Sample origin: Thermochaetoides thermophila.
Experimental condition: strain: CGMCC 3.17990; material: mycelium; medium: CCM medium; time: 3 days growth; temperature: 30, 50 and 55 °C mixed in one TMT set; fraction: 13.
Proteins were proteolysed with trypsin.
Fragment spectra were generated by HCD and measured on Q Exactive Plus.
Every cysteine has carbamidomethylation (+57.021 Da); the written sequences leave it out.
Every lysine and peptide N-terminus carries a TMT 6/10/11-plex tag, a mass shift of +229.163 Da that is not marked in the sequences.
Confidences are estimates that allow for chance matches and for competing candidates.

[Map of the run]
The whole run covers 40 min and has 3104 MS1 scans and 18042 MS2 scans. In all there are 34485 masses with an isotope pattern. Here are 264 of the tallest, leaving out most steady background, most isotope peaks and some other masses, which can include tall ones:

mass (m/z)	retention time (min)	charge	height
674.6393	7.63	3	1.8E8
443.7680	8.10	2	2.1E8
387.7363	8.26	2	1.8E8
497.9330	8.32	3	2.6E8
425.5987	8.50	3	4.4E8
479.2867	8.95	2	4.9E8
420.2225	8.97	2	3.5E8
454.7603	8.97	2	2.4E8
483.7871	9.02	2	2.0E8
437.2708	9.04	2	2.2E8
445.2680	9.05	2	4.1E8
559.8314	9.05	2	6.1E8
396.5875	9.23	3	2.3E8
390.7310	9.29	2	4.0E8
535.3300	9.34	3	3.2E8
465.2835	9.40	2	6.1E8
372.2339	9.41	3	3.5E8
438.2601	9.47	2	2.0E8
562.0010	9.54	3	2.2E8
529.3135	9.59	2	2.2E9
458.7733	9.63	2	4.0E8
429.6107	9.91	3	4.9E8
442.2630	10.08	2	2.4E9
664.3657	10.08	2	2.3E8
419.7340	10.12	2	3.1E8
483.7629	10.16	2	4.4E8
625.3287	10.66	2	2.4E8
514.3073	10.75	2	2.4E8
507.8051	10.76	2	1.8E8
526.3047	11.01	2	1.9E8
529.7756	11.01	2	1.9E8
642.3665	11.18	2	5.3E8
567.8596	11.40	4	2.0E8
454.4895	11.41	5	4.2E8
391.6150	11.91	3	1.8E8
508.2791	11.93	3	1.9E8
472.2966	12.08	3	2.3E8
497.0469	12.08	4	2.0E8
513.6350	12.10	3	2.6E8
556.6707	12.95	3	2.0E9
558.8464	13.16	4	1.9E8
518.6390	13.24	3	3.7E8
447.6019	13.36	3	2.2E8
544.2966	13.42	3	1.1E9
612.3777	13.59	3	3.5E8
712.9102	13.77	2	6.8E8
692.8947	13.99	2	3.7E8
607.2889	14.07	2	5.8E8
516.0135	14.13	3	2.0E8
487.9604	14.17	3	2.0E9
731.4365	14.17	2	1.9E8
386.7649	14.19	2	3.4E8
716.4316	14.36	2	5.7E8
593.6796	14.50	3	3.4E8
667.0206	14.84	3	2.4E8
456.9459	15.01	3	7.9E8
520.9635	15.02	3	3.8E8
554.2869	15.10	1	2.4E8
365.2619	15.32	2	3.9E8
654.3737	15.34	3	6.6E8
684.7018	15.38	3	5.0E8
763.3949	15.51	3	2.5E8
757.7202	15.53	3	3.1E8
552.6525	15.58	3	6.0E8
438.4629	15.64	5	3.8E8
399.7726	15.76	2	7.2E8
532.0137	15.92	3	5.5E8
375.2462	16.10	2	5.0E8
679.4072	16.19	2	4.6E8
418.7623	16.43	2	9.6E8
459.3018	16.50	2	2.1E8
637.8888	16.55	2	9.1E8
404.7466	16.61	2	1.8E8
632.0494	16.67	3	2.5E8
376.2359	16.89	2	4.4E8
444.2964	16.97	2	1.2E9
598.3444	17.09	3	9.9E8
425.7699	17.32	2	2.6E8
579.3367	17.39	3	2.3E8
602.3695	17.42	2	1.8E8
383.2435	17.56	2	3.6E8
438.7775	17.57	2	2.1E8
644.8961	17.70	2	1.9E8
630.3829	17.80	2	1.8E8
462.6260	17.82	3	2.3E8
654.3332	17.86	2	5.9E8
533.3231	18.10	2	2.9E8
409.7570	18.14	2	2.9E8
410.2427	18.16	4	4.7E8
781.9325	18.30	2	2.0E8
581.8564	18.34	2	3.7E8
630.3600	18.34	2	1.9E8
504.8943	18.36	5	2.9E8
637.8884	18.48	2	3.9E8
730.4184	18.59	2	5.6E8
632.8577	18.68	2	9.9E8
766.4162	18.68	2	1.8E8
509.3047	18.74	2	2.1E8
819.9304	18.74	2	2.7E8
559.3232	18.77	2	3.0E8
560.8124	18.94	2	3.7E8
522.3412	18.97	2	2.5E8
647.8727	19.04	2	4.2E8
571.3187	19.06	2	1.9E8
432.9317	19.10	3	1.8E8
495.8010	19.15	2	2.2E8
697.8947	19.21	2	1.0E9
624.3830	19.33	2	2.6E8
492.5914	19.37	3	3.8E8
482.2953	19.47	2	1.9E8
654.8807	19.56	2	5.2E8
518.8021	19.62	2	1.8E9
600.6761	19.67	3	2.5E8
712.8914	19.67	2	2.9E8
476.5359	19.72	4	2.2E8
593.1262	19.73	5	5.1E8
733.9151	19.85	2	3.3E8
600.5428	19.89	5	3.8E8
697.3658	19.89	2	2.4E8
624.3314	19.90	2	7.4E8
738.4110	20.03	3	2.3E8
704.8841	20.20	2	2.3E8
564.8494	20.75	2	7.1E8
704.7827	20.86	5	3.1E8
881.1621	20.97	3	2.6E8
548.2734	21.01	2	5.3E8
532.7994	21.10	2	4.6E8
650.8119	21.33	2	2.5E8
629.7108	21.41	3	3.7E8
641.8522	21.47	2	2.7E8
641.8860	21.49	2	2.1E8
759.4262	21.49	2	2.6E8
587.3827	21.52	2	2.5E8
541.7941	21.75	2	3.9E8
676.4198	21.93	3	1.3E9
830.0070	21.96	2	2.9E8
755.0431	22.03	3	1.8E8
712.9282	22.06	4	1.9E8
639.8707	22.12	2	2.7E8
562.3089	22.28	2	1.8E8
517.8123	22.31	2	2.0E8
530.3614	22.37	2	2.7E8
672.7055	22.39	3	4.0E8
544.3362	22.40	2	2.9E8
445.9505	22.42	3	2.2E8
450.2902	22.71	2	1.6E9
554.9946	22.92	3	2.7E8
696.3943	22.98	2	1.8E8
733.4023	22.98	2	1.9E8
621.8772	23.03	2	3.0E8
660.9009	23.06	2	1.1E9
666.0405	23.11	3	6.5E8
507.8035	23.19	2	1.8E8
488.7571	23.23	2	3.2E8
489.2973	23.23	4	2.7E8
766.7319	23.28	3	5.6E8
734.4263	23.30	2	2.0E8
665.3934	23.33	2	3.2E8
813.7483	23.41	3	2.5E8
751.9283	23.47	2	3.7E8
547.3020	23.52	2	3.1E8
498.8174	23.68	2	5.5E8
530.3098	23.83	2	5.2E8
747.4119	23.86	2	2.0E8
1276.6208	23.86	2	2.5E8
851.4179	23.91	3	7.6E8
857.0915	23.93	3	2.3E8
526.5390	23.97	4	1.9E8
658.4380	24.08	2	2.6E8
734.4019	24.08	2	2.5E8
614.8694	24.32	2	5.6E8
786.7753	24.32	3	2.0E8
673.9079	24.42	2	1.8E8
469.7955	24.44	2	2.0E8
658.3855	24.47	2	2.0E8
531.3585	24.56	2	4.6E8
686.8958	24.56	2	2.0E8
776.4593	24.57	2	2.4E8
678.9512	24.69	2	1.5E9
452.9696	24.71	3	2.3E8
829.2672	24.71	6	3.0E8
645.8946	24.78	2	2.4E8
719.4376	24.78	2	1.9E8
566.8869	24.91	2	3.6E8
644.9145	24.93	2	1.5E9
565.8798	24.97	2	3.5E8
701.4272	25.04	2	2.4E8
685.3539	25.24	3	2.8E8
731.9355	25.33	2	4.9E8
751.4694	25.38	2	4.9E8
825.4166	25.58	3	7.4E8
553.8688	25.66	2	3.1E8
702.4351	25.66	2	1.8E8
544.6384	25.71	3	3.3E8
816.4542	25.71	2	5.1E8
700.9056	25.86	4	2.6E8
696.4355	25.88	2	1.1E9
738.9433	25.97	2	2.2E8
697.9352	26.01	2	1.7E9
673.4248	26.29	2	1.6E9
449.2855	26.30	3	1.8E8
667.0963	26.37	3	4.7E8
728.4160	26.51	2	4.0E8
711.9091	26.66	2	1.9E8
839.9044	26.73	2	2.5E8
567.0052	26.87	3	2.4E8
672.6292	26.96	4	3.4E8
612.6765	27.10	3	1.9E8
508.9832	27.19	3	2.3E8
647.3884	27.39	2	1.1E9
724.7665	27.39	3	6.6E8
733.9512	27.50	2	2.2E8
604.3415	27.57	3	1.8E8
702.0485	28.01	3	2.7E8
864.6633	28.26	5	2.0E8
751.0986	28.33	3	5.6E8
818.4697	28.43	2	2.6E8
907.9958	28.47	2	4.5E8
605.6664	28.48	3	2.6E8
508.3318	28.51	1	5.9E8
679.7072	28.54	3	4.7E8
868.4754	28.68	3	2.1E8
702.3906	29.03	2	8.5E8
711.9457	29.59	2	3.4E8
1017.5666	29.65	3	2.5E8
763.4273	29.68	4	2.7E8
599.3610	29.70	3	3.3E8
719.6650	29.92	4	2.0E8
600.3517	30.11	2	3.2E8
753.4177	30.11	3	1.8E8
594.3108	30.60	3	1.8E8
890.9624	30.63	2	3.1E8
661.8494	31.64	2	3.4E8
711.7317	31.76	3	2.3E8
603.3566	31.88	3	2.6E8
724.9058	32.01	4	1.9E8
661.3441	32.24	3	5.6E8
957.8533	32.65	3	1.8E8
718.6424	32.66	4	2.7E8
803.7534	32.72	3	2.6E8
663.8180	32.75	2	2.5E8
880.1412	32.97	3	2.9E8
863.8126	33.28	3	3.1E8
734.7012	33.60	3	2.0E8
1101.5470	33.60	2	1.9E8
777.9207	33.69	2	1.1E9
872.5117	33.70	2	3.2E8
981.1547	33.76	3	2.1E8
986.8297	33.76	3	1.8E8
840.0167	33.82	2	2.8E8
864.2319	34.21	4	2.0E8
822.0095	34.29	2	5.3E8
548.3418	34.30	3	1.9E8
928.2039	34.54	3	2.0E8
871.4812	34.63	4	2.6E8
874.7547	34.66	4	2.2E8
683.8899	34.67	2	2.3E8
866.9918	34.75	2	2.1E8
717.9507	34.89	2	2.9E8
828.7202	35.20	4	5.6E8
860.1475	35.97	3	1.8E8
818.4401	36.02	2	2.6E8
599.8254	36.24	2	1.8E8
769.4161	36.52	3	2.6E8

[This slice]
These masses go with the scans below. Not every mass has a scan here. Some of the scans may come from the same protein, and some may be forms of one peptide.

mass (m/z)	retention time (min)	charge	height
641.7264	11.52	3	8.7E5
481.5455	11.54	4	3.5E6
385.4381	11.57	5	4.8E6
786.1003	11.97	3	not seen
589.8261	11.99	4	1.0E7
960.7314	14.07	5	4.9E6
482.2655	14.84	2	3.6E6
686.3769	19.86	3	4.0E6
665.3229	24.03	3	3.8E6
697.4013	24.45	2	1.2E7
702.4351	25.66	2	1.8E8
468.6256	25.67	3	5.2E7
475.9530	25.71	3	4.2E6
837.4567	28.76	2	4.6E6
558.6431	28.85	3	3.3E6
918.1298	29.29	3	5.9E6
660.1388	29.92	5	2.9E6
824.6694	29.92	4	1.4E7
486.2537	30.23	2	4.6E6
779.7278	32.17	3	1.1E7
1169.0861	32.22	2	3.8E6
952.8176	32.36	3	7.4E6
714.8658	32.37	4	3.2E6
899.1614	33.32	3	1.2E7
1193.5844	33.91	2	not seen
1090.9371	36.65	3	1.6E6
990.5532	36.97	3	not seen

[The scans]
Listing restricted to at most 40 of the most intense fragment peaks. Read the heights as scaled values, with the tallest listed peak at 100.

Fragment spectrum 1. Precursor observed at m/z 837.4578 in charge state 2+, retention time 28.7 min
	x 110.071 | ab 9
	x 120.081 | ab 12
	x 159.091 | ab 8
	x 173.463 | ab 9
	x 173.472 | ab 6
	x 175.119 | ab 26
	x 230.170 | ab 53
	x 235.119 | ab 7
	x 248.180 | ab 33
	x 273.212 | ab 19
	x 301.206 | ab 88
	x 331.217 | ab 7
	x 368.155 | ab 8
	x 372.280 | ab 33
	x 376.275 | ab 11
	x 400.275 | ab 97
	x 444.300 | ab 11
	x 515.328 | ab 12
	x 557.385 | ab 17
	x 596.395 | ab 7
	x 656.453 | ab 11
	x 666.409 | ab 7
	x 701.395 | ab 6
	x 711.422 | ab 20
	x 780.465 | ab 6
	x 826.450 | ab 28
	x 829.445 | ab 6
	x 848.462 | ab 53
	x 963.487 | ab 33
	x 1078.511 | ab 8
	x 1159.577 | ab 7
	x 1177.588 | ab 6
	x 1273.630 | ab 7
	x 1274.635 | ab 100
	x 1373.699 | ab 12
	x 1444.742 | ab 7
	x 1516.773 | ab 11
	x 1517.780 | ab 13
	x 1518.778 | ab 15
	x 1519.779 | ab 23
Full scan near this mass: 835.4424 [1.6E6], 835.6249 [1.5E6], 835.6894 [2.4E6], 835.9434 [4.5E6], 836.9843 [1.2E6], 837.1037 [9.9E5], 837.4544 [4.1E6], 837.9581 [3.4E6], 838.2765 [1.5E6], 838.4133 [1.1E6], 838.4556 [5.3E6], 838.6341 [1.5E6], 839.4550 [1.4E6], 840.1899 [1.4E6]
Proposed sequence: AVPVDDFGENLLR (99%)
Labelled peaks: y1 175.119, y4 515.328, y6 701.395, y7 848.462, y8 963.487, y9 1078.511, y10 1177.588, y11 1274.635, y12 1373.699, b1 301.206, b2 400.275, b4 596.395, b5 711.422, b6 826.450, b9 1159.577, b10 1273.630, a1 273.212, a2 372.280, imm. F 120.081, tag ion 230.170

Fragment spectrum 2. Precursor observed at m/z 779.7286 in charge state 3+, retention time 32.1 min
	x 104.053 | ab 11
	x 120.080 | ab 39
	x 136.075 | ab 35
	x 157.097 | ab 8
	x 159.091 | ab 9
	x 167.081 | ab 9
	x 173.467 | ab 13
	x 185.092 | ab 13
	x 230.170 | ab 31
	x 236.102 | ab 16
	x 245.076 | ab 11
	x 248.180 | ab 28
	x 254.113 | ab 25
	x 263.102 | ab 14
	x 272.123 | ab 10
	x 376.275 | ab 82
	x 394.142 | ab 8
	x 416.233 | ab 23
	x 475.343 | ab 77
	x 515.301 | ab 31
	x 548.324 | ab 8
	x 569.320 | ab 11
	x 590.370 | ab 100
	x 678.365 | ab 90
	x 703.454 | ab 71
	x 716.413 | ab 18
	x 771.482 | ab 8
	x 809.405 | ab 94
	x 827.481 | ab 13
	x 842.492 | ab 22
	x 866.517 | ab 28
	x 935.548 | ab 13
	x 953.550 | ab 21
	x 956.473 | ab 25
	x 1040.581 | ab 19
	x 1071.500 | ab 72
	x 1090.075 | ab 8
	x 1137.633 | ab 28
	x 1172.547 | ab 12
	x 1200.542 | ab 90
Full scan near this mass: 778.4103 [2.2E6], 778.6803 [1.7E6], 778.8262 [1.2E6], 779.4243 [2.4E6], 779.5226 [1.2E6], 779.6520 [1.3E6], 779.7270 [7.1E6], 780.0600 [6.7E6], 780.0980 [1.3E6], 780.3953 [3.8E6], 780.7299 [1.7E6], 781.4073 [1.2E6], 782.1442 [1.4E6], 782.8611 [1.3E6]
Proposed sequence: ADVYMFDEPSSYLDVK (99%)
Labelled peaks: y1 376.275, y2 475.343, y3 590.370, y4 703.454, y5 866.517, y6 953.550, y7 1040.581, y8 1137.633, y8^2 569.320, b2 416.233, b3 515.301, b4 678.365, b5 809.405, b6 956.473, b7 1071.500, b8 1200.542, a8 1172.547, int PS-CO 157.097, int PS-H2O 167.081, int PS 185.092, int DE 245.076, int PSS-H2O 254.113, int FD 263.102, int PSS 272.123, int MFD 394.142, imm. M 104.053, imm. F 120.080, imm. Y 136.075, tag ion 230.170

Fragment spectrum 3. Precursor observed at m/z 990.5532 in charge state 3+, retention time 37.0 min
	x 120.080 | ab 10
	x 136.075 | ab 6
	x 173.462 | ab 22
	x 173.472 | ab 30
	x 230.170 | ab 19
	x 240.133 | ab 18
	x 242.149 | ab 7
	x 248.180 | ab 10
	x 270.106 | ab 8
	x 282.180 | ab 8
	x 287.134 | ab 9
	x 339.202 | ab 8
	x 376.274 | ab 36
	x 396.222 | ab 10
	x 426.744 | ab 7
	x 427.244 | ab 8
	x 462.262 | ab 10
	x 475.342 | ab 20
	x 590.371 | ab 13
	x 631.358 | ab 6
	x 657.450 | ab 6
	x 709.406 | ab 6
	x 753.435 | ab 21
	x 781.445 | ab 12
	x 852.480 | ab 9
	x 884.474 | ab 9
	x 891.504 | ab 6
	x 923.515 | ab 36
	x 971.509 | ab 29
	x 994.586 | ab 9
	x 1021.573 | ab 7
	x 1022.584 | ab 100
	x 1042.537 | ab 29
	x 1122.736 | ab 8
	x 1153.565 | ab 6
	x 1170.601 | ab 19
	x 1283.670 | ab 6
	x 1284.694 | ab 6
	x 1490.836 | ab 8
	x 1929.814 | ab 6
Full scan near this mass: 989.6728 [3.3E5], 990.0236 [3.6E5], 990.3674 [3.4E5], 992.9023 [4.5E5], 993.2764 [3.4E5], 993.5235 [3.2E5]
Proposed sequence: FIYQAAVPAAVGVGLLQASMYDVK (99%)
Labelled peaks: y1 376.274, y2 475.342, y3 590.371, y4 753.435, y5 884.474, y6 971.509, y7 1042.537, y8 1170.601, y9 1283.670, b4 781.445, b5 852.480, b6 923.515, b7 1022.584, y8-NH3 1153.565, a7 994.586, int PAA 240.133, int LQ 242.149, int QAS 287.134, int AAVP 339.202, int PAAVG 396.222, imm. F 120.080, imm. Y 136.075, tag ion 230.170

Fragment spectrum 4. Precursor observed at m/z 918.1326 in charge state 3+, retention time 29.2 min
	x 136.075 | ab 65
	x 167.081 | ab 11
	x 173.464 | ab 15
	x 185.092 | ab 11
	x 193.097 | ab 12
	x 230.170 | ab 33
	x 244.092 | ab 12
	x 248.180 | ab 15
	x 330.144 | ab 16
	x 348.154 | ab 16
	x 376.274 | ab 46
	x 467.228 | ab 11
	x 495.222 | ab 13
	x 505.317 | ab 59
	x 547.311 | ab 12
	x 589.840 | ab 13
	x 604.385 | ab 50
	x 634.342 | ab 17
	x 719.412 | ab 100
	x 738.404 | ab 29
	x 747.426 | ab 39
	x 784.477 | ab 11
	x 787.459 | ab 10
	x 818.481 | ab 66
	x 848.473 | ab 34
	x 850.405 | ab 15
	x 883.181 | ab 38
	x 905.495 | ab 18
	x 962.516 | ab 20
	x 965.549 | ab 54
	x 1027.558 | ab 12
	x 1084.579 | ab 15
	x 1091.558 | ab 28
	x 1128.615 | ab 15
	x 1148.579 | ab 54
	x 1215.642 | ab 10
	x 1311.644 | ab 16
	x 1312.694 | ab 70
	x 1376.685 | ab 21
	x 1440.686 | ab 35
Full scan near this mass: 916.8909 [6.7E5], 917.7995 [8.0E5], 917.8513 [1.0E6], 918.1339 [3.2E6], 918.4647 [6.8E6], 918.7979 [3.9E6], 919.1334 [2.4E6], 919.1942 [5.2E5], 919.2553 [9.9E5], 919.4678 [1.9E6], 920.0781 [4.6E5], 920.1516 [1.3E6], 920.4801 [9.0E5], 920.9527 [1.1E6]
Proposed sequence: AM(ox)VSLTGGEGYEPSYFVDVEK (99%)
Labelled peaks: y1 376.274, y2 505.317, y3 604.385, y4 719.412, y5 818.481, y6 965.549, y7 1128.615, y8 1215.642, y9 1312.694, b3 547.311, b4 634.342, b5 747.426, b6 848.473, b7 905.495, b8 962.516, b9 1091.558, b10 1148.579, b11 1311.644, b12 1440.686, b6-CH4SO 784.477, b9-CH4SO 1027.558, b10-CH4SO 1084.579, parent^2 1376.685, int PS-H2O 167.081, int PS 185.092, int GGE 244.092, int PSY-H2O 330.144, int PSY 348.154, int PSYF 495.222, imm. Y 136.075, tag ion 230.170

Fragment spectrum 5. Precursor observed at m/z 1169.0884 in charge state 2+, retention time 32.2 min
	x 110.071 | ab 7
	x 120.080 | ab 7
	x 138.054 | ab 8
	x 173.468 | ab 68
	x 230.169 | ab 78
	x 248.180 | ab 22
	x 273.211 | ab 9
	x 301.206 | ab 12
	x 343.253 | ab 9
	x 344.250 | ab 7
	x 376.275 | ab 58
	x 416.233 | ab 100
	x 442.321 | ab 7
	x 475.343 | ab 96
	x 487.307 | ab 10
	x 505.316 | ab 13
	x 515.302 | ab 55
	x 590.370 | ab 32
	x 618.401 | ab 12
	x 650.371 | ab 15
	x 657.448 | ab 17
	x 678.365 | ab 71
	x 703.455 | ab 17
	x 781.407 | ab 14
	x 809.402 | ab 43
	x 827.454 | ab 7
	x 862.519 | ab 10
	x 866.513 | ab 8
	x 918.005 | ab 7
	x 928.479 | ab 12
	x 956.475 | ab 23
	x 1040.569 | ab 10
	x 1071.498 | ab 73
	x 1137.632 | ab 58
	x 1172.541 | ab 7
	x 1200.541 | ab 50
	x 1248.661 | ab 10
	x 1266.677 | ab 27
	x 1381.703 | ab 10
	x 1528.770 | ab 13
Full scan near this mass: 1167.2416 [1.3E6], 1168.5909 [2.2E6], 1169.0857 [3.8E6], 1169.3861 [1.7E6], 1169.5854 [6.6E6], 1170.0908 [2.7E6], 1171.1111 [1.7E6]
Same neutral mass as scan 2, at another charge and at about the same time. Recurring here: scan 2's b7, b8, y1, y2, y3, y4, y5 and y8.
Proposed sequence: ADVYMFDEPSSYLDVK (99%)
Labelled peaks: y1 376.275, y2 475.343, y3 590.370, y4 703.455, y5 866.513, y8 1137.632, y9 1266.677, y10 1381.703, y11 1528.770, b1 301.206, b2 416.233, b3 515.302, b4 678.365, b5 809.402, b6 956.475, b7 1071.498, b8 1200.541, y9-H2O 1248.661, a1 273.211, a3 487.307, a4 650.371, a5 781.407, a6 928.479, a8 1172.541, imm. F 120.080, tag ion 230.169

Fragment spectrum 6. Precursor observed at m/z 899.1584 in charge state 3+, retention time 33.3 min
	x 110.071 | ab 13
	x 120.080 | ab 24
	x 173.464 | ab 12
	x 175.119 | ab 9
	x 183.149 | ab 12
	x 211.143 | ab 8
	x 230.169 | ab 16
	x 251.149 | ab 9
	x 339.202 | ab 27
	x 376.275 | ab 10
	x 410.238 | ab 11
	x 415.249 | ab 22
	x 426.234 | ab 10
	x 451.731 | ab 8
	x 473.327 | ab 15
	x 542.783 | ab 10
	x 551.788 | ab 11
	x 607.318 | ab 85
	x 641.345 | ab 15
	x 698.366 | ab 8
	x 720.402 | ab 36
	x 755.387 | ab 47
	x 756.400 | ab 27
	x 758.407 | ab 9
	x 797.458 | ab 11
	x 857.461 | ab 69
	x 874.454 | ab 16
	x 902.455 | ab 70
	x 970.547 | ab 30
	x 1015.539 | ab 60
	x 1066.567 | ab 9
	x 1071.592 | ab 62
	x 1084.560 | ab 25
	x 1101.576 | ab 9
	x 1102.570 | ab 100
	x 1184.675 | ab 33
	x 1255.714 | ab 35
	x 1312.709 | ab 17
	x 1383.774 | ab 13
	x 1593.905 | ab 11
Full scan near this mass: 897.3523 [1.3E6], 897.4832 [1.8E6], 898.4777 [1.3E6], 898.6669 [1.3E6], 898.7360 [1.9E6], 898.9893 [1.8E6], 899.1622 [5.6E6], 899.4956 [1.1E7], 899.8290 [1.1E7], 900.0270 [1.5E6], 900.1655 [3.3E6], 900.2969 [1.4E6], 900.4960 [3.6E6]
Proposed sequence: ANPEGGFISPLQALTLHLPATYR (99%)
Labelled peaks: y1 175.119, y5 607.318, y6 720.402, y7 857.461, y8 970.547, y9 1071.592, y10 1184.675, y11 1255.714, y12 1383.774, y14 1593.905, y14^2 797.458, b2 415.249, b4 641.345, b5 698.366, b6 755.387, b7 902.455, b8 1015.539, b9 1102.570, b11 1312.709, b9-H2O 1084.560, a7 874.454, int PL-CO 183.149, int PL 211.143, int LH 251.149, int PLQ 339.202, int PLQA 410.238, int SPLQ 426.234, imm. H 110.071, imm. F 120.080, tag ion 230.169

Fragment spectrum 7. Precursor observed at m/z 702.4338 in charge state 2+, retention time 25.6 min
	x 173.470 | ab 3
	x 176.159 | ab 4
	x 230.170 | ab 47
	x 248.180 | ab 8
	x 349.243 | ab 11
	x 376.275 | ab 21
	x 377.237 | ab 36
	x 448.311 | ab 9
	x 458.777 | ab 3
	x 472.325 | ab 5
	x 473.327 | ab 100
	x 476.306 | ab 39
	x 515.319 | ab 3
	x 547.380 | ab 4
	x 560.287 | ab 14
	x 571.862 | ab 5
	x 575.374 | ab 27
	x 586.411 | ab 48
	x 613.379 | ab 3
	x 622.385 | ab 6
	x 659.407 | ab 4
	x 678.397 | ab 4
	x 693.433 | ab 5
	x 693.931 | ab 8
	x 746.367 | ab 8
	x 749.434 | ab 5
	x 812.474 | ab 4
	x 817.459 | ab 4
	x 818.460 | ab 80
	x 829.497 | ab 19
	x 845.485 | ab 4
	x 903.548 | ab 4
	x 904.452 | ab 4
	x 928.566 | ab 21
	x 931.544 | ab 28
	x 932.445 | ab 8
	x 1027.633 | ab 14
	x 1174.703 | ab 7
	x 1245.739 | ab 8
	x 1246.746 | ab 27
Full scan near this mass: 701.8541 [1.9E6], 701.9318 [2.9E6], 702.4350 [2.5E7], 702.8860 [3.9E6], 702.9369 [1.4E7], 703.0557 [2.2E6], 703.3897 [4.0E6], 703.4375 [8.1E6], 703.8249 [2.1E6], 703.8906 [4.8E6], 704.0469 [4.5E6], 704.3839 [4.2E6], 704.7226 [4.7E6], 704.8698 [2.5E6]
Proposed sequence: FVVQDLPK (99%)
Labelled peaks: y1 376.275, y2 473.327, y3 586.411, y5 829.497, y6 928.566, y7 1027.633, b1 377.237, b2 476.306, b3 575.374, b5 818.460, b6 931.544, y5-NH3 812.474, a1 349.243, a2 448.311, a3 547.380, a6 903.548, parent-H2O^2 693.433, tag ion 230.170, parent-H2O^2 iso1 693.931
Probable co-eluting peptide: NTDWWPK [z=2] - b3 560.287, y3 659.407, b4 746.367, y4 845.485, b5 932.445

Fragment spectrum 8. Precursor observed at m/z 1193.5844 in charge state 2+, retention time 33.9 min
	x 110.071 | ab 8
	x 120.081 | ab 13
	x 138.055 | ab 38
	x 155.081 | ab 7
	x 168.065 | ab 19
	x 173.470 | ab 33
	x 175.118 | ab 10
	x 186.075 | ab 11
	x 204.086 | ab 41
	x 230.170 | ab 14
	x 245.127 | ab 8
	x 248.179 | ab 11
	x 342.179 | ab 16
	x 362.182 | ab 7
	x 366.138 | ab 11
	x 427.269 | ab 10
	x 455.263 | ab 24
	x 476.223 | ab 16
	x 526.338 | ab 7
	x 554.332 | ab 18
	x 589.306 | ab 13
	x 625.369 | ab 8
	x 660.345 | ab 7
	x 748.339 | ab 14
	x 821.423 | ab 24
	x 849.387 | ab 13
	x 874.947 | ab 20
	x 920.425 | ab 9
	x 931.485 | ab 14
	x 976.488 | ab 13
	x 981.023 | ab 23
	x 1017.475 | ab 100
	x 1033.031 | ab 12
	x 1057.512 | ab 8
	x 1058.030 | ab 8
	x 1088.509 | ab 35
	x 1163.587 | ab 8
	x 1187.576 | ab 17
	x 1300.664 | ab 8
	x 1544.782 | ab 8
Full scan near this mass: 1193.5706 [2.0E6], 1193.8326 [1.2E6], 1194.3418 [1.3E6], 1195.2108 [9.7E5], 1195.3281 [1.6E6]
Proposed sequence: unassigned

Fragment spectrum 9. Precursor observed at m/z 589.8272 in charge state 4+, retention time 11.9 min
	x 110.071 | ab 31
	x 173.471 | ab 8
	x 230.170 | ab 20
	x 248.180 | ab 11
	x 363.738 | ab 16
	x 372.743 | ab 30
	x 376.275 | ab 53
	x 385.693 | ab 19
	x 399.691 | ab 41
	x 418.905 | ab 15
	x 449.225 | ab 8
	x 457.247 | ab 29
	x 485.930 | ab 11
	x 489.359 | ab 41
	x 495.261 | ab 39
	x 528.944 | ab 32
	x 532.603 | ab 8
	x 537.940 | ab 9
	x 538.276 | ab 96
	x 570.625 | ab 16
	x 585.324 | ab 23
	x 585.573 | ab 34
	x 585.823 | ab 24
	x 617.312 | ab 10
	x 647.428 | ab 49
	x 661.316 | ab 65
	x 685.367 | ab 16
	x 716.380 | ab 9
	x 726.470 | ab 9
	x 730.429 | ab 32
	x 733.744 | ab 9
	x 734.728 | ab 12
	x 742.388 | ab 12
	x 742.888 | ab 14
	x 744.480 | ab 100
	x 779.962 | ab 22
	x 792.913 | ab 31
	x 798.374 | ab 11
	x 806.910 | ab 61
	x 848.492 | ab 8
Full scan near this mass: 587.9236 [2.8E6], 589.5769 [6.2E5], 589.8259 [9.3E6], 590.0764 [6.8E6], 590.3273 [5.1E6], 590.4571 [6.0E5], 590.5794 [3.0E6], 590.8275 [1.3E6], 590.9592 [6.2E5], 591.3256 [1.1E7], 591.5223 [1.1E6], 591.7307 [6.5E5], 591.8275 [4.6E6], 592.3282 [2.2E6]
Proposed sequence: ECAAHVKDNEPGTLK (99%)
Labelled peaks: y1 376.275, y2 489.359, y4 647.428, y5 744.480, y5^2 372.743, y9^2 730.429, y10^2 779.962, y11^2 848.492, b4 661.316, b5 798.374, b5^2 399.691, b6^2 449.225, b7^3 418.905, b8^2 685.367, b8^3 457.247, b9^2 742.388, b9^3 495.261, b10^2 806.910, b10^3 538.276, b11^3 570.625, y5-H2O 726.470, y5-H2O^2 363.738, parent-H2O^4 585.324, parent-NH3^4 585.573, int KDNE 716.380, imm. H 110.071, tag ion 230.170, parent-NH3^4 iso1 585.823, b9^2 iso1 742.888

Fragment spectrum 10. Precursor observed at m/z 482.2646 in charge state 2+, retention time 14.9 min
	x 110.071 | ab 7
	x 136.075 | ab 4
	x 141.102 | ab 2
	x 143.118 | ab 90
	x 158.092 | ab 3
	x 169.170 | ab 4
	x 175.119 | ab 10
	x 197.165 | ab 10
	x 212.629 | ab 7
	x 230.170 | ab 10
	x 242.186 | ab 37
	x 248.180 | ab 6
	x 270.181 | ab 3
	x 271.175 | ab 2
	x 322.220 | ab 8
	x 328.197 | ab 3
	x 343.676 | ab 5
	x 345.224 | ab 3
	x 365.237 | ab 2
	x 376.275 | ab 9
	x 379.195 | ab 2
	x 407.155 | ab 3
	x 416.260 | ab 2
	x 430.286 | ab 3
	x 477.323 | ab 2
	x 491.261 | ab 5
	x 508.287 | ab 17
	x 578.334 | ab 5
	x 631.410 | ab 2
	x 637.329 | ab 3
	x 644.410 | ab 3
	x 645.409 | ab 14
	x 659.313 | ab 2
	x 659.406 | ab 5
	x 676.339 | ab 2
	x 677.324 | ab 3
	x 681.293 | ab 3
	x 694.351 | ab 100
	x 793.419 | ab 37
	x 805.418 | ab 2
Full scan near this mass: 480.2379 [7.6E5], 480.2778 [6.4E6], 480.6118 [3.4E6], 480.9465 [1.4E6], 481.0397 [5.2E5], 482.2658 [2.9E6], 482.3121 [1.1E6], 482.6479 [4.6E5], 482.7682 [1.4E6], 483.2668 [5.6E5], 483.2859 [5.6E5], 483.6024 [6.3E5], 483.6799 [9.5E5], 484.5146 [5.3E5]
Proposed sequence: no peptide assigned

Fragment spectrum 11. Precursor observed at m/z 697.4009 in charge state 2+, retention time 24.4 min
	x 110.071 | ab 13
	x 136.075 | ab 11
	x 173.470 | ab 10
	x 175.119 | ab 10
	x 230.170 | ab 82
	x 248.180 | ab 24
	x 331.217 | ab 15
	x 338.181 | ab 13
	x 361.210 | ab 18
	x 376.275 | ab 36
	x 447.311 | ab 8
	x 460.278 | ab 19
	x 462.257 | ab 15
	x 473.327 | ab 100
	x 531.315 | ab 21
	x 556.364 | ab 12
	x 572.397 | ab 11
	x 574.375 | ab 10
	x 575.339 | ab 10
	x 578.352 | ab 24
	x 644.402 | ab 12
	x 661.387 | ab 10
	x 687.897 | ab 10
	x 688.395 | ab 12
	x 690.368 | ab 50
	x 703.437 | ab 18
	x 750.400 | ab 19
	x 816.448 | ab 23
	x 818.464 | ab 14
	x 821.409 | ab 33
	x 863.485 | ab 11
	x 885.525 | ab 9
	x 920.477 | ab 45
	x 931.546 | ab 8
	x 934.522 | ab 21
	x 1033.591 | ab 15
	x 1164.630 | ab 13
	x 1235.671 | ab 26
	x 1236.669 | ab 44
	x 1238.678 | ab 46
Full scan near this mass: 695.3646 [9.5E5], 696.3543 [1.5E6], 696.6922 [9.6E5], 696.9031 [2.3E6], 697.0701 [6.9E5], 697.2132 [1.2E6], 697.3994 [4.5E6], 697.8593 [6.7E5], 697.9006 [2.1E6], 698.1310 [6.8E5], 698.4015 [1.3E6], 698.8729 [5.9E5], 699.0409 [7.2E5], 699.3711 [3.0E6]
Proposed sequence: TMIDMVPK via the M+1 peak (90%)
Labelled peaks: y1 376.275, y2 473.327, y3 572.397, y4 703.437, y5 818.464, y6 931.546, b1 331.217, b2 462.257, b3 575.339, b4 690.368, b5 821.409, b6 920.477, parent-H2O^2 687.897, parent-NH3^2 688.395, tag ion 230.170

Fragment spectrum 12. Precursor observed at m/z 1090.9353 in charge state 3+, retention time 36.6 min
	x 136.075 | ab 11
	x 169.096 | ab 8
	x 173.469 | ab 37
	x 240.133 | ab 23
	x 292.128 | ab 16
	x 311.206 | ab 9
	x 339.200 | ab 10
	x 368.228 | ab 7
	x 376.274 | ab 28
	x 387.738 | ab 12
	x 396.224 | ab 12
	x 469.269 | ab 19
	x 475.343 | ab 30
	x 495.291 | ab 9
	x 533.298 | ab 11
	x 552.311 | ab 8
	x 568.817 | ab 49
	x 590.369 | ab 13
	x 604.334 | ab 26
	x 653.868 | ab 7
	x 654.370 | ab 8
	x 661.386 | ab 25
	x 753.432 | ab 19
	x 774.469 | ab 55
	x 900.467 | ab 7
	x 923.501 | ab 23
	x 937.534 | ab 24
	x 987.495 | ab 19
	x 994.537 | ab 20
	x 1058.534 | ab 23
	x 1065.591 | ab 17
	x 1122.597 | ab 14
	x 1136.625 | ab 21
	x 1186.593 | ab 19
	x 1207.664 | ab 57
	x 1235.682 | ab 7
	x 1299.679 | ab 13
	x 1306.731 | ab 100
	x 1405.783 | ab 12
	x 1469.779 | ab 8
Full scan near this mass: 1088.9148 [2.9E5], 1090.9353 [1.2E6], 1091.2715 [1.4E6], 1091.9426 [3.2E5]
Proposed sequence: GLNFIYQAAVPAAVGVGLLQASM(ox)YDVK via the M+1 peak (99%)
Labelled peaks: y1 376.274, y2 475.343, y3 590.369, y4 753.432, y5 900.467, y6 987.495, y7 1058.534, y8 1186.593, y9 1299.679, y11 1469.779, b4 661.386, b5 774.469, b6 937.534, b7 1065.591, b8 1136.625, b9 1207.664, b10 1306.731, y6-CH4SO 923.501, y7-CH4SO 994.537, y8-CH4SO 1122.597, y9-CH4SO 1235.682, y11-CH4SO 1405.783, int PA 169.096, int PAA 240.133, int YQ 292.128, int AAVP 339.200, int PAAVG 396.224, int PAAVGV 495.291, imm. Y 136.075

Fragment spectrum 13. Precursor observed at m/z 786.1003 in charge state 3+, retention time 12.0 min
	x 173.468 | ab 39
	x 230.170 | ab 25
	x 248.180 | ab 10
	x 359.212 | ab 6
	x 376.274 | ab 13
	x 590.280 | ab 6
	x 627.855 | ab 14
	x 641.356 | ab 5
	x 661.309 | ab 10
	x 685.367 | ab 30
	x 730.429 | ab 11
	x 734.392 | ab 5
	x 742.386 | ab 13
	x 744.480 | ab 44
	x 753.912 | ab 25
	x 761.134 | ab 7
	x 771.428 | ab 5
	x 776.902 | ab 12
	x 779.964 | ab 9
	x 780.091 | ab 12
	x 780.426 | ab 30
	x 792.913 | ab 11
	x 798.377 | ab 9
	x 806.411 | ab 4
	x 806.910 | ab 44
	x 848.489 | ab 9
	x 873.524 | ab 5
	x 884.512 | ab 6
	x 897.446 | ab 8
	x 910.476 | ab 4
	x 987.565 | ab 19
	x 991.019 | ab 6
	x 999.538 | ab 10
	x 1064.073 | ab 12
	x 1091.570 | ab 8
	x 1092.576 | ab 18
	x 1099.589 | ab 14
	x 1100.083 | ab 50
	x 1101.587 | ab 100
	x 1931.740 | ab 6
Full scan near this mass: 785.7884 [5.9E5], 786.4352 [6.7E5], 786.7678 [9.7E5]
The same neutral mass as scan 9, in a different charge state and at about the same time. The peaks in common include that scan's b8^2, b9^2, b10^2, y1, y5, y9^2, y10^2 and y11^2.
Proposed sequence: ECAAHVKDNEPGTLK (99%)
Labelled peaks: y1 376.274, y5 744.480, y6 873.524, y7 987.565, y9^2 730.429, y10^2 779.964, y11^2 848.489, y14^2 999.538, b1 359.212, b3 590.280, b4 661.309, b5 798.377, b6 897.446, b7^2 627.855, b8^2 685.367, b9^2 742.386, b10^2 806.910, b14^2 991.019, parent-H2O^3 780.091, parent-NH3^3 780.426, tag ion 230.170

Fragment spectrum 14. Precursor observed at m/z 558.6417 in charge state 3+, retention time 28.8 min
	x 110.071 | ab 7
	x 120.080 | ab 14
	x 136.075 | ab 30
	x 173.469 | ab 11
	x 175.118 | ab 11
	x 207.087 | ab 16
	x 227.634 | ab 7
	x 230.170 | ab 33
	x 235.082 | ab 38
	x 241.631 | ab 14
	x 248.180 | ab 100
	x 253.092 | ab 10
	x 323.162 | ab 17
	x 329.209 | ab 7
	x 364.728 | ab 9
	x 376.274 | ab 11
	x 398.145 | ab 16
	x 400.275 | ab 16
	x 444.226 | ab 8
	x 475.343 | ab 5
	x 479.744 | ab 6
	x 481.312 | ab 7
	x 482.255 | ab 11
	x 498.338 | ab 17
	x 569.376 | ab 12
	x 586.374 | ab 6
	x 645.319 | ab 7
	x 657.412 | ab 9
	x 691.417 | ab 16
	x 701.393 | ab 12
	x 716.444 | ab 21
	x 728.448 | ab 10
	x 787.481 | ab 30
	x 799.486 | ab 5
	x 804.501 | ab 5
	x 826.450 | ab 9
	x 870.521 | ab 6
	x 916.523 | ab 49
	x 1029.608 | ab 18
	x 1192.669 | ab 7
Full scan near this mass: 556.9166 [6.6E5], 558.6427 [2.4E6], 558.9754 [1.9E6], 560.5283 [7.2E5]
The same neutral mass as scan 1, in a different charge state and at about the same time. Shared peaks include scan 1's b2, b6, y1 and y6.
Proposed sequence: AVPVDDFGENLLR (90%)
Labelled peaks: y1 175.118, y6 701.393, b2 400.275, b6 826.450, imm. F 120.080, tag ion 230.170

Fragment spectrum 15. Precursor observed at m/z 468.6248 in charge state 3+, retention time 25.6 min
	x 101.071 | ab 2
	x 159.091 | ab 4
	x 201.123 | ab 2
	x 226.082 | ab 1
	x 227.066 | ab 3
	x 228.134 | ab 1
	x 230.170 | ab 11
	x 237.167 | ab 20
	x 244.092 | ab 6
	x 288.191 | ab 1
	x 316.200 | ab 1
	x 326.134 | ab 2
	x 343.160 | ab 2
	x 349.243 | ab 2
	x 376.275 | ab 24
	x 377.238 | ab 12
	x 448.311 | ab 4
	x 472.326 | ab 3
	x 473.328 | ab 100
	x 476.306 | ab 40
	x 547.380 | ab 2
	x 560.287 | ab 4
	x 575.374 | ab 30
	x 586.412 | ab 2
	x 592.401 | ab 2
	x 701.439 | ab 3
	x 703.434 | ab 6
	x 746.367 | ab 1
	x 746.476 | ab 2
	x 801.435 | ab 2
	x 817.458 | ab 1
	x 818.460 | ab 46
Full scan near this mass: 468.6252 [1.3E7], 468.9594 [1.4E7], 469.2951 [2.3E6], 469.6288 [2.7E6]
Same neutral mass as scan 7, in a different charge state and at about the same time. Recurring here: that scan's b1, b2, b3, b5, y1, y2 and y3.
Proposed sequence: FVVQDLPK (99%)
Labelled peaks: y1 376.275, y2 473.328, y2^2 237.167, y3 586.412, y4 701.439, b1 377.238, b2 476.306, b3 575.374, b4 703.434, b5 818.460, b5-NH3 801.435, a1 349.243, a2 448.311, a3 547.380, int VQ 228.134, int QD 244.092, int VQD 343.160, imm. Q 101.071, tag ion 230.170

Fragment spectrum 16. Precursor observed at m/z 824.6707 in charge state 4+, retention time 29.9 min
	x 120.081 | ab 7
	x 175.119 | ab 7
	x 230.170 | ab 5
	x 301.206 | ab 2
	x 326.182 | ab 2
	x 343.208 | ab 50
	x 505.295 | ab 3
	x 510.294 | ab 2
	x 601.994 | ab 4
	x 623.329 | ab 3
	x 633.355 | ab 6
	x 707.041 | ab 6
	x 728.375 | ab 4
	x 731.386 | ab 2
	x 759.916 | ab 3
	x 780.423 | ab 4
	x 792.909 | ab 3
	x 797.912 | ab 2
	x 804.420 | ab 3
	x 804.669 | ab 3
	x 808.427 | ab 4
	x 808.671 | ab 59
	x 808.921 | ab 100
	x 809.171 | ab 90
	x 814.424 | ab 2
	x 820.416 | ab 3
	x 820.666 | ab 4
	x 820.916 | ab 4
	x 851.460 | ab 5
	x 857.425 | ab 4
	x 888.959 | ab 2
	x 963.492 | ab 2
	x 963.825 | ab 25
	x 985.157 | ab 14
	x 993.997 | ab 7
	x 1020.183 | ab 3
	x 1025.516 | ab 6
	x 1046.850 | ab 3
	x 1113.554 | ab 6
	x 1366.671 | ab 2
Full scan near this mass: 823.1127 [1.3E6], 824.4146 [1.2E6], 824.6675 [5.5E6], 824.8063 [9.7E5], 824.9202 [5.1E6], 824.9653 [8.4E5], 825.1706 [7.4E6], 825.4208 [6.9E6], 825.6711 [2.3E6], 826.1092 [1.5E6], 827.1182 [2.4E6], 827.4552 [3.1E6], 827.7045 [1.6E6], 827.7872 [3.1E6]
Proposed sequence: AGFQFAFDTVDREPM(ox)FATFGKDPAR (99%)
Labelled peaks: y1 175.119, y3 343.208, y7^2 510.294, y14^3 623.329, y17^3 728.375, b1 301.206, b3 505.295, b4 633.355, b5 780.423, b6 851.460, b8 1113.554, b12^2 792.909, b13^2 857.425, b22^3 985.157, y3-NH3 326.182, parent-CH4SO^4 808.671, parent-NH3^4 820.416, imm. F 120.081, tag ion 230.170, parent-CH4SO^4 iso1 808.921, parent-CH4SO^4 iso2 809.171, parent-NH3^4 iso1 820.666, parent-NH3^4 iso2 820.916

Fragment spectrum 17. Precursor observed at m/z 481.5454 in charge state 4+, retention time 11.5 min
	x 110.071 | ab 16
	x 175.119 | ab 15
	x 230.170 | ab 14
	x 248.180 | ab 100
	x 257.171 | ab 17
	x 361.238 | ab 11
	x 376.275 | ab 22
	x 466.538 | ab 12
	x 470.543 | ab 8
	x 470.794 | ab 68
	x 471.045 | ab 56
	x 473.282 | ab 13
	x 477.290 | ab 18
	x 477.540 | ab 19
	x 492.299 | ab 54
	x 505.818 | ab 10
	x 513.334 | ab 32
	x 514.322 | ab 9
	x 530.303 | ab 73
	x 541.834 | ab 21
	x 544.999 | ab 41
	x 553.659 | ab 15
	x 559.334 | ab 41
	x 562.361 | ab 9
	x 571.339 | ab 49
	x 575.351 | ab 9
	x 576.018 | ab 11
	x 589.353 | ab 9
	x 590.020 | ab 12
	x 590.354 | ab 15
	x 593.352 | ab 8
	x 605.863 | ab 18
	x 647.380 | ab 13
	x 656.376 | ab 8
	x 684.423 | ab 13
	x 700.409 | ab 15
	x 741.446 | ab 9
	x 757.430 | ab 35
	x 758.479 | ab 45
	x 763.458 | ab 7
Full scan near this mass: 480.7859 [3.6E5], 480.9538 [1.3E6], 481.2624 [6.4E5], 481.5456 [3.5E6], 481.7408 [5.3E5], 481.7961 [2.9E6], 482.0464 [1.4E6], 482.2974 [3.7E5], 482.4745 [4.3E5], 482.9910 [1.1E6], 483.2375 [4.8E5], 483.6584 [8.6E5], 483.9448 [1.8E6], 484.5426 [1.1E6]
Proposed sequence: KSPPDVQTVHK (99%)
Labelled peaks: y1 376.275, y2 513.334, y2^2 257.171, y6^2 470.794, b5^2 492.299, b6^2 541.834, b7^2 605.863, b8-H2O^2 647.380, parent-NH3^4 477.290, imm. H 110.071, tag ion 230.170, parent-NH3^4 iso1 477.540

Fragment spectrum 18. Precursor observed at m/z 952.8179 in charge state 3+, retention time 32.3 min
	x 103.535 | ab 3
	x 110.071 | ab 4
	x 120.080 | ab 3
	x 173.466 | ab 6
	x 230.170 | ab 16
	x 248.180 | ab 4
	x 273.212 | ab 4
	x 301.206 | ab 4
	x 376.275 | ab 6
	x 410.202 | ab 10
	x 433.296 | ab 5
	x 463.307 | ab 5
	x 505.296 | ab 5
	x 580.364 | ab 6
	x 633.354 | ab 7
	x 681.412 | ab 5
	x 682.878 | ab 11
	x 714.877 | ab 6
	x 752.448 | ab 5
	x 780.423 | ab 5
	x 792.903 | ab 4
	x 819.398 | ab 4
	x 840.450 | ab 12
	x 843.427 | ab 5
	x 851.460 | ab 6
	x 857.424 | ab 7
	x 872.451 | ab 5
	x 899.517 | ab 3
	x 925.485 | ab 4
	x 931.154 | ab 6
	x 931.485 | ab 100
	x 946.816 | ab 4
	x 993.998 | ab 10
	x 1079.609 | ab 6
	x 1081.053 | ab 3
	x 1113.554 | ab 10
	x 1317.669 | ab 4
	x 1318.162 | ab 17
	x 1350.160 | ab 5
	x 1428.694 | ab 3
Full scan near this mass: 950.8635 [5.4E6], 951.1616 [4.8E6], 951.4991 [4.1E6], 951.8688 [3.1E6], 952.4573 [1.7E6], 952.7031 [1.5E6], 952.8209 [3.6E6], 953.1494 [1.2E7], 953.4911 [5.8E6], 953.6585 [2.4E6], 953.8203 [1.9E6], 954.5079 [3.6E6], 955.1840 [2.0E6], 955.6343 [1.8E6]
Relative to scan 16, this peptide measures about 439.22 Da lighter. Recurring here: scan 16's b1, b3, b4, b5, b6, b8, b12^2 and b13^2.
Proposed sequence: AGFQFAFDTVDREPM(ox)FATFGK (99%)
Labelled peaks: y1 376.275, y2 433.296, y3 580.364, y4 681.412, y5 752.448, y6 899.517, y10^2 714.877, y13^2 872.451, b1 301.206, b3 505.296, b4 633.354, b5 780.423, b6 851.460, b8 1113.554, b11 1428.694, b12^2 792.903, b13^2 857.424, y8-CH4SO 1079.609, y10-CH4SO^2 682.878, y13-CH4SO^2 840.450, a1 273.212, parent-CH4SO^3 931.485, parent-H2O^3 946.816, imm. F 120.080, tag ion 230.170

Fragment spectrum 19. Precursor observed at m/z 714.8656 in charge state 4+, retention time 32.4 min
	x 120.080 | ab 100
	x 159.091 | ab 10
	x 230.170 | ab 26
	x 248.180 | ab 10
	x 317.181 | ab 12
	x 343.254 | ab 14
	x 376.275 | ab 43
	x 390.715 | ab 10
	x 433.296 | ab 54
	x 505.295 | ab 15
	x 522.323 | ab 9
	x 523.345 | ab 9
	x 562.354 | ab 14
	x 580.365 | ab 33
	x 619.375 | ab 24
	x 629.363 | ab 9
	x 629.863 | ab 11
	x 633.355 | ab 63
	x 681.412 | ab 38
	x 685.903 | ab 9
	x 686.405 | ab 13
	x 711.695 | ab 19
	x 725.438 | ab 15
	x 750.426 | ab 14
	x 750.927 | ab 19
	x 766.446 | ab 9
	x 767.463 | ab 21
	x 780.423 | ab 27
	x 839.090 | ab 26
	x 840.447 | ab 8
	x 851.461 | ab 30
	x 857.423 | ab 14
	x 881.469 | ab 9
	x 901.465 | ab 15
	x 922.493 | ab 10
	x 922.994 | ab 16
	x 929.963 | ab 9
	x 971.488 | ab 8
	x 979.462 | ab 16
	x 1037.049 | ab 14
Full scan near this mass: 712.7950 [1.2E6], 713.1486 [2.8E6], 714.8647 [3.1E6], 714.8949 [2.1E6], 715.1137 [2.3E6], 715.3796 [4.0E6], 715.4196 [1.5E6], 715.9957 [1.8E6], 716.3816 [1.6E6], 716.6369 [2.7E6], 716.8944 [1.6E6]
Same neutral mass as scan 18, in a different charge state and at about the same time. Recurring here: that scan's b4, b5, b6, b13^2, y1, y2, y3 and y4.
Proposed sequence: AGFQFAFDTVDREPM(ox)FATFGK (99%)
Labelled peaks: y1 376.275, y2 433.296, y3 580.365, y4 681.412, y14^2 929.963, b3 505.295, b4 633.355, b5 780.423, b6 851.461, b13^2 857.423, b15^2 979.462, y3-H2O 562.354, imm. F 120.080, tag ion 230.170

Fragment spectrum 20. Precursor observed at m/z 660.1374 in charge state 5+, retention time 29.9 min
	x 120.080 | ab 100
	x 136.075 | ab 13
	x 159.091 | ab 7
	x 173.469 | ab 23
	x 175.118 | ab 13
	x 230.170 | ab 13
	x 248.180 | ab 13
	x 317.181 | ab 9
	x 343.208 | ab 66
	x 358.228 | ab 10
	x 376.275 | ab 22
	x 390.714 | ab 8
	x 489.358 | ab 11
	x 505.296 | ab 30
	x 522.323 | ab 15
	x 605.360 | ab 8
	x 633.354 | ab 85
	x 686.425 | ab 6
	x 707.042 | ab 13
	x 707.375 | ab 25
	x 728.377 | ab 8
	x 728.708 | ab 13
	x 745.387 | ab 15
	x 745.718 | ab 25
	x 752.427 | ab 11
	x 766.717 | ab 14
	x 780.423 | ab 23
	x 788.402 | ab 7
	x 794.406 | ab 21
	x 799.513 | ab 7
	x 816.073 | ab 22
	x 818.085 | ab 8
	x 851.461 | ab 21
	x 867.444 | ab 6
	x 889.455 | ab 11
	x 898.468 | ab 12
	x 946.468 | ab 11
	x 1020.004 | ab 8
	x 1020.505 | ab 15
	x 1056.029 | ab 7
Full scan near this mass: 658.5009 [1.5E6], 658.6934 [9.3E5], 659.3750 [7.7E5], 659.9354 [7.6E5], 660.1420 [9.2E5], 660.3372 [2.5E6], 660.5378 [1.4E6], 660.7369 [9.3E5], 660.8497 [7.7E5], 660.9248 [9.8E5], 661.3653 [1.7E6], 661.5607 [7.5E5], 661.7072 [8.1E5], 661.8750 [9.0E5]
Proposed sequence: AGFQFAFDTVDREPM(ox)FATFGKDPAR via the M+1 peak (90%)
Labelled peaks: y1 175.118, y3 343.208, y17^3 728.377, y18^3 766.717, b2 358.228, b3 505.296, b4 633.354, b5 780.423, b6 851.461, a4 605.360, a5 752.427, imm. F 120.080, tag ion 230.170, y17^3 iso1 728.708

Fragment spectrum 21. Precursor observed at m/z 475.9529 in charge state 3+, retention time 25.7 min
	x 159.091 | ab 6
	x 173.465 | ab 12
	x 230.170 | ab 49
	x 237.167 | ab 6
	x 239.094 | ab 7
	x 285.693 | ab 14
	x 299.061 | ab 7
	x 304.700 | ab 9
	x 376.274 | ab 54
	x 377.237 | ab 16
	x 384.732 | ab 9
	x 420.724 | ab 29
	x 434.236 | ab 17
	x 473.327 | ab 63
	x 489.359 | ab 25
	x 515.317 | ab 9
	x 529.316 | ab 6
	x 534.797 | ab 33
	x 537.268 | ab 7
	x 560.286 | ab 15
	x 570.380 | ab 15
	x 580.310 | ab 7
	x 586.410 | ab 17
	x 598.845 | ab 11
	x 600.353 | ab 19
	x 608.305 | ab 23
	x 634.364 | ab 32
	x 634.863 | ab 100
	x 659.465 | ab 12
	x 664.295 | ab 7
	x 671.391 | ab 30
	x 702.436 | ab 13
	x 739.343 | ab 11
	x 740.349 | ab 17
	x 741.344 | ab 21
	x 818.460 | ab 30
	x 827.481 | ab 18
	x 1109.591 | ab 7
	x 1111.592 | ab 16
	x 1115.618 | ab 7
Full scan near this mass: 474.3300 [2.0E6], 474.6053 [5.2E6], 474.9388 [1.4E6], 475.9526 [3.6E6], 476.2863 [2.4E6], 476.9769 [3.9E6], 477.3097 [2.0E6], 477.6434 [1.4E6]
Relative to scan 7, the neutral mass is about 21.98 Da heavier. Recurring here: that scan's b1, y1, y2 and y3.
Proposed sequence: FVVQDLPK and a sodium ion in place of a proton (+21.982 Da), position not fixed by the fragments (90%)
Labelled peaks: y1 376.274, y2 473.327, y2^2 237.167, y3 586.410, b1 377.237, tag ion 230.170

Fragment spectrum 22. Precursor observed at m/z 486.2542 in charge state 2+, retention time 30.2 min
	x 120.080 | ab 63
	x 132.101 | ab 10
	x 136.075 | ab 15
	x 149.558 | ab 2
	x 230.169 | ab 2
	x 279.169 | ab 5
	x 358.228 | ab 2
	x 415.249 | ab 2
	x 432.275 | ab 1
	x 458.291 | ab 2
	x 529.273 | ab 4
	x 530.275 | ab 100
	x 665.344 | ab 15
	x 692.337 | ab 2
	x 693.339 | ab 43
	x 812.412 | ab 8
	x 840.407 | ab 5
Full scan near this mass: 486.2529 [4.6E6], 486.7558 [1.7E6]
Proposed sequence: GAGDYFL (99%)
Labelled peaks: y1 132.101, y2 279.169, b2 358.228, b3 415.249, b4 530.275, b5 693.339, b6 840.407, a5 665.344, a6 812.412, imm. F 120.080, imm. Y 136.075, tag ion 230.169

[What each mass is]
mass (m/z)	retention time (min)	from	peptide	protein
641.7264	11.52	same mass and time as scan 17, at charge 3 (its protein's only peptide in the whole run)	KSPPDVQTVHK	Xylanolytic transcriptional activator regulatory domain-containing protein (G0SI12) (rests on one peptide)
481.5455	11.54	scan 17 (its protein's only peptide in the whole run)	KSPPDVQTVHK	Xylanolytic transcriptional activator regulatory domain-containing protein (G0SI12) (rests on one peptide)
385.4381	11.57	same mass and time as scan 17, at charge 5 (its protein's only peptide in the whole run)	KSPPDVQTVHK	Xylanolytic transcriptional activator regulatory domain-containing protein (G0SI12) (rests on one peptide)
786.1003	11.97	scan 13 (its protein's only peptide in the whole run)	ECAAHVKDNEPGTLK	ABM domain-containing protein (G0S3F9) (rests on one peptide)
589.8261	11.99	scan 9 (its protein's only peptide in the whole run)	ECAAHVKDNEPGTLK	ABM domain-containing protein (G0S3F9) (rests on one peptide)
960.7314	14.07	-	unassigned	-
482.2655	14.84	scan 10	unassigned	-
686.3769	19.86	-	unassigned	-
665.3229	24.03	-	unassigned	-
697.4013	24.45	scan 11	TMIDMVPK via the M+1 peak	Vacuolar protein sorting-associated protein 1 (G0SFF0)
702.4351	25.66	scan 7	FVVQDLPK	O-methyltransferase C-terminal domain-containing protein (G0S1L6)
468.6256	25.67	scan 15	FVVQDLPK	O-methyltransferase C-terminal domain-containing protein (G0S1L6)
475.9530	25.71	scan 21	FVVQDLPK and a sodium ion in place of a proton (+21.982 Da), position not fixed by the fragments	O-methyltransferase C-terminal domain-containing protein (G0S1L6)
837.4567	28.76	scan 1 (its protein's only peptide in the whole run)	AVPVDDFGENLLR	Pre-mRNA-splicing factor (G0SFN3) (rests on one peptide)
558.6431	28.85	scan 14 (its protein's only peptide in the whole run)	AVPVDDFGENLLR	Pre-mRNA-splicing factor (G0SFN3) (rests on one peptide)
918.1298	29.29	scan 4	AM(ox)VSLTGGEGYEPSYFVDVEK	O-methyltransferase C-terminal domain-containing protein (G0S1L6)
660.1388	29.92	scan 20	AGFQFAFDTVDREPM(ox)FATFGKDPAR via the M+1 peak	O-methyltransferase C-terminal domain-containing protein (G0S1L6)
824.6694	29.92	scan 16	AGFQFAFDTVDREPM(ox)FATFGKDPAR	O-methyltransferase C-terminal domain-containing protein (G0S1L6)
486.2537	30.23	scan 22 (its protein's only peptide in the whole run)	GAGDYFL	Serine/threonine-protein phosphatase (G0RZ82) (rests on one peptide)
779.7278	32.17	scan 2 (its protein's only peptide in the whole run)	ADVYMFDEPSSYLDVK	RLI1 (rests on one peptide)
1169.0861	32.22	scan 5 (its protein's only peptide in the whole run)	ADVYMFDEPSSYLDVK	RLI1 (rests on one peptide)
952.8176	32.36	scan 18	AGFQFAFDTVDREPM(ox)FATFGK	O-methyltransferase C-terminal domain-containing protein (G0S1L6)
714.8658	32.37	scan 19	AGFQFAFDTVDREPM(ox)FATFGK	O-methyltransferase C-terminal domain-containing protein (G0S1L6)
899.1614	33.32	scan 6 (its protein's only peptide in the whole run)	ANPEGGFISPLQALTLHLPATYR	Serine-threonine protein kinase-like protein (G0SFP5) (rests on one peptide)
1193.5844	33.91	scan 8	unassigned	-
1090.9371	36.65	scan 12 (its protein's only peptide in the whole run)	GLNFIYQAAVPAAVGVGLLQASM(ox)YDVK via the M+1 peak	Prohibitin (G0SEE1) (rests on one peptide)
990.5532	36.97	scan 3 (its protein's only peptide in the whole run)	FIYQAAVPAAVGVGLLQASMYDVK	Prohibitin (G0SEE1) (rests on one peptide)

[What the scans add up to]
- Scans 3 and 12: 2 peptides of Prohibitin (CTHT_0063420, G0SEE1, Chaetomium thermophilum). These scans cover residues 5-31 of its 276 residues.
- Scans 4, 7, 15, 16, 18, 19, 20 and 21: 4 peptides of O-methyltransferase C-terminal domain-containing protein (CTHT_0014040, G0S1L6, Chaetomium thermophilum). These scans cover residues 272-296, 303-323 and 361-368 of its 523 residues.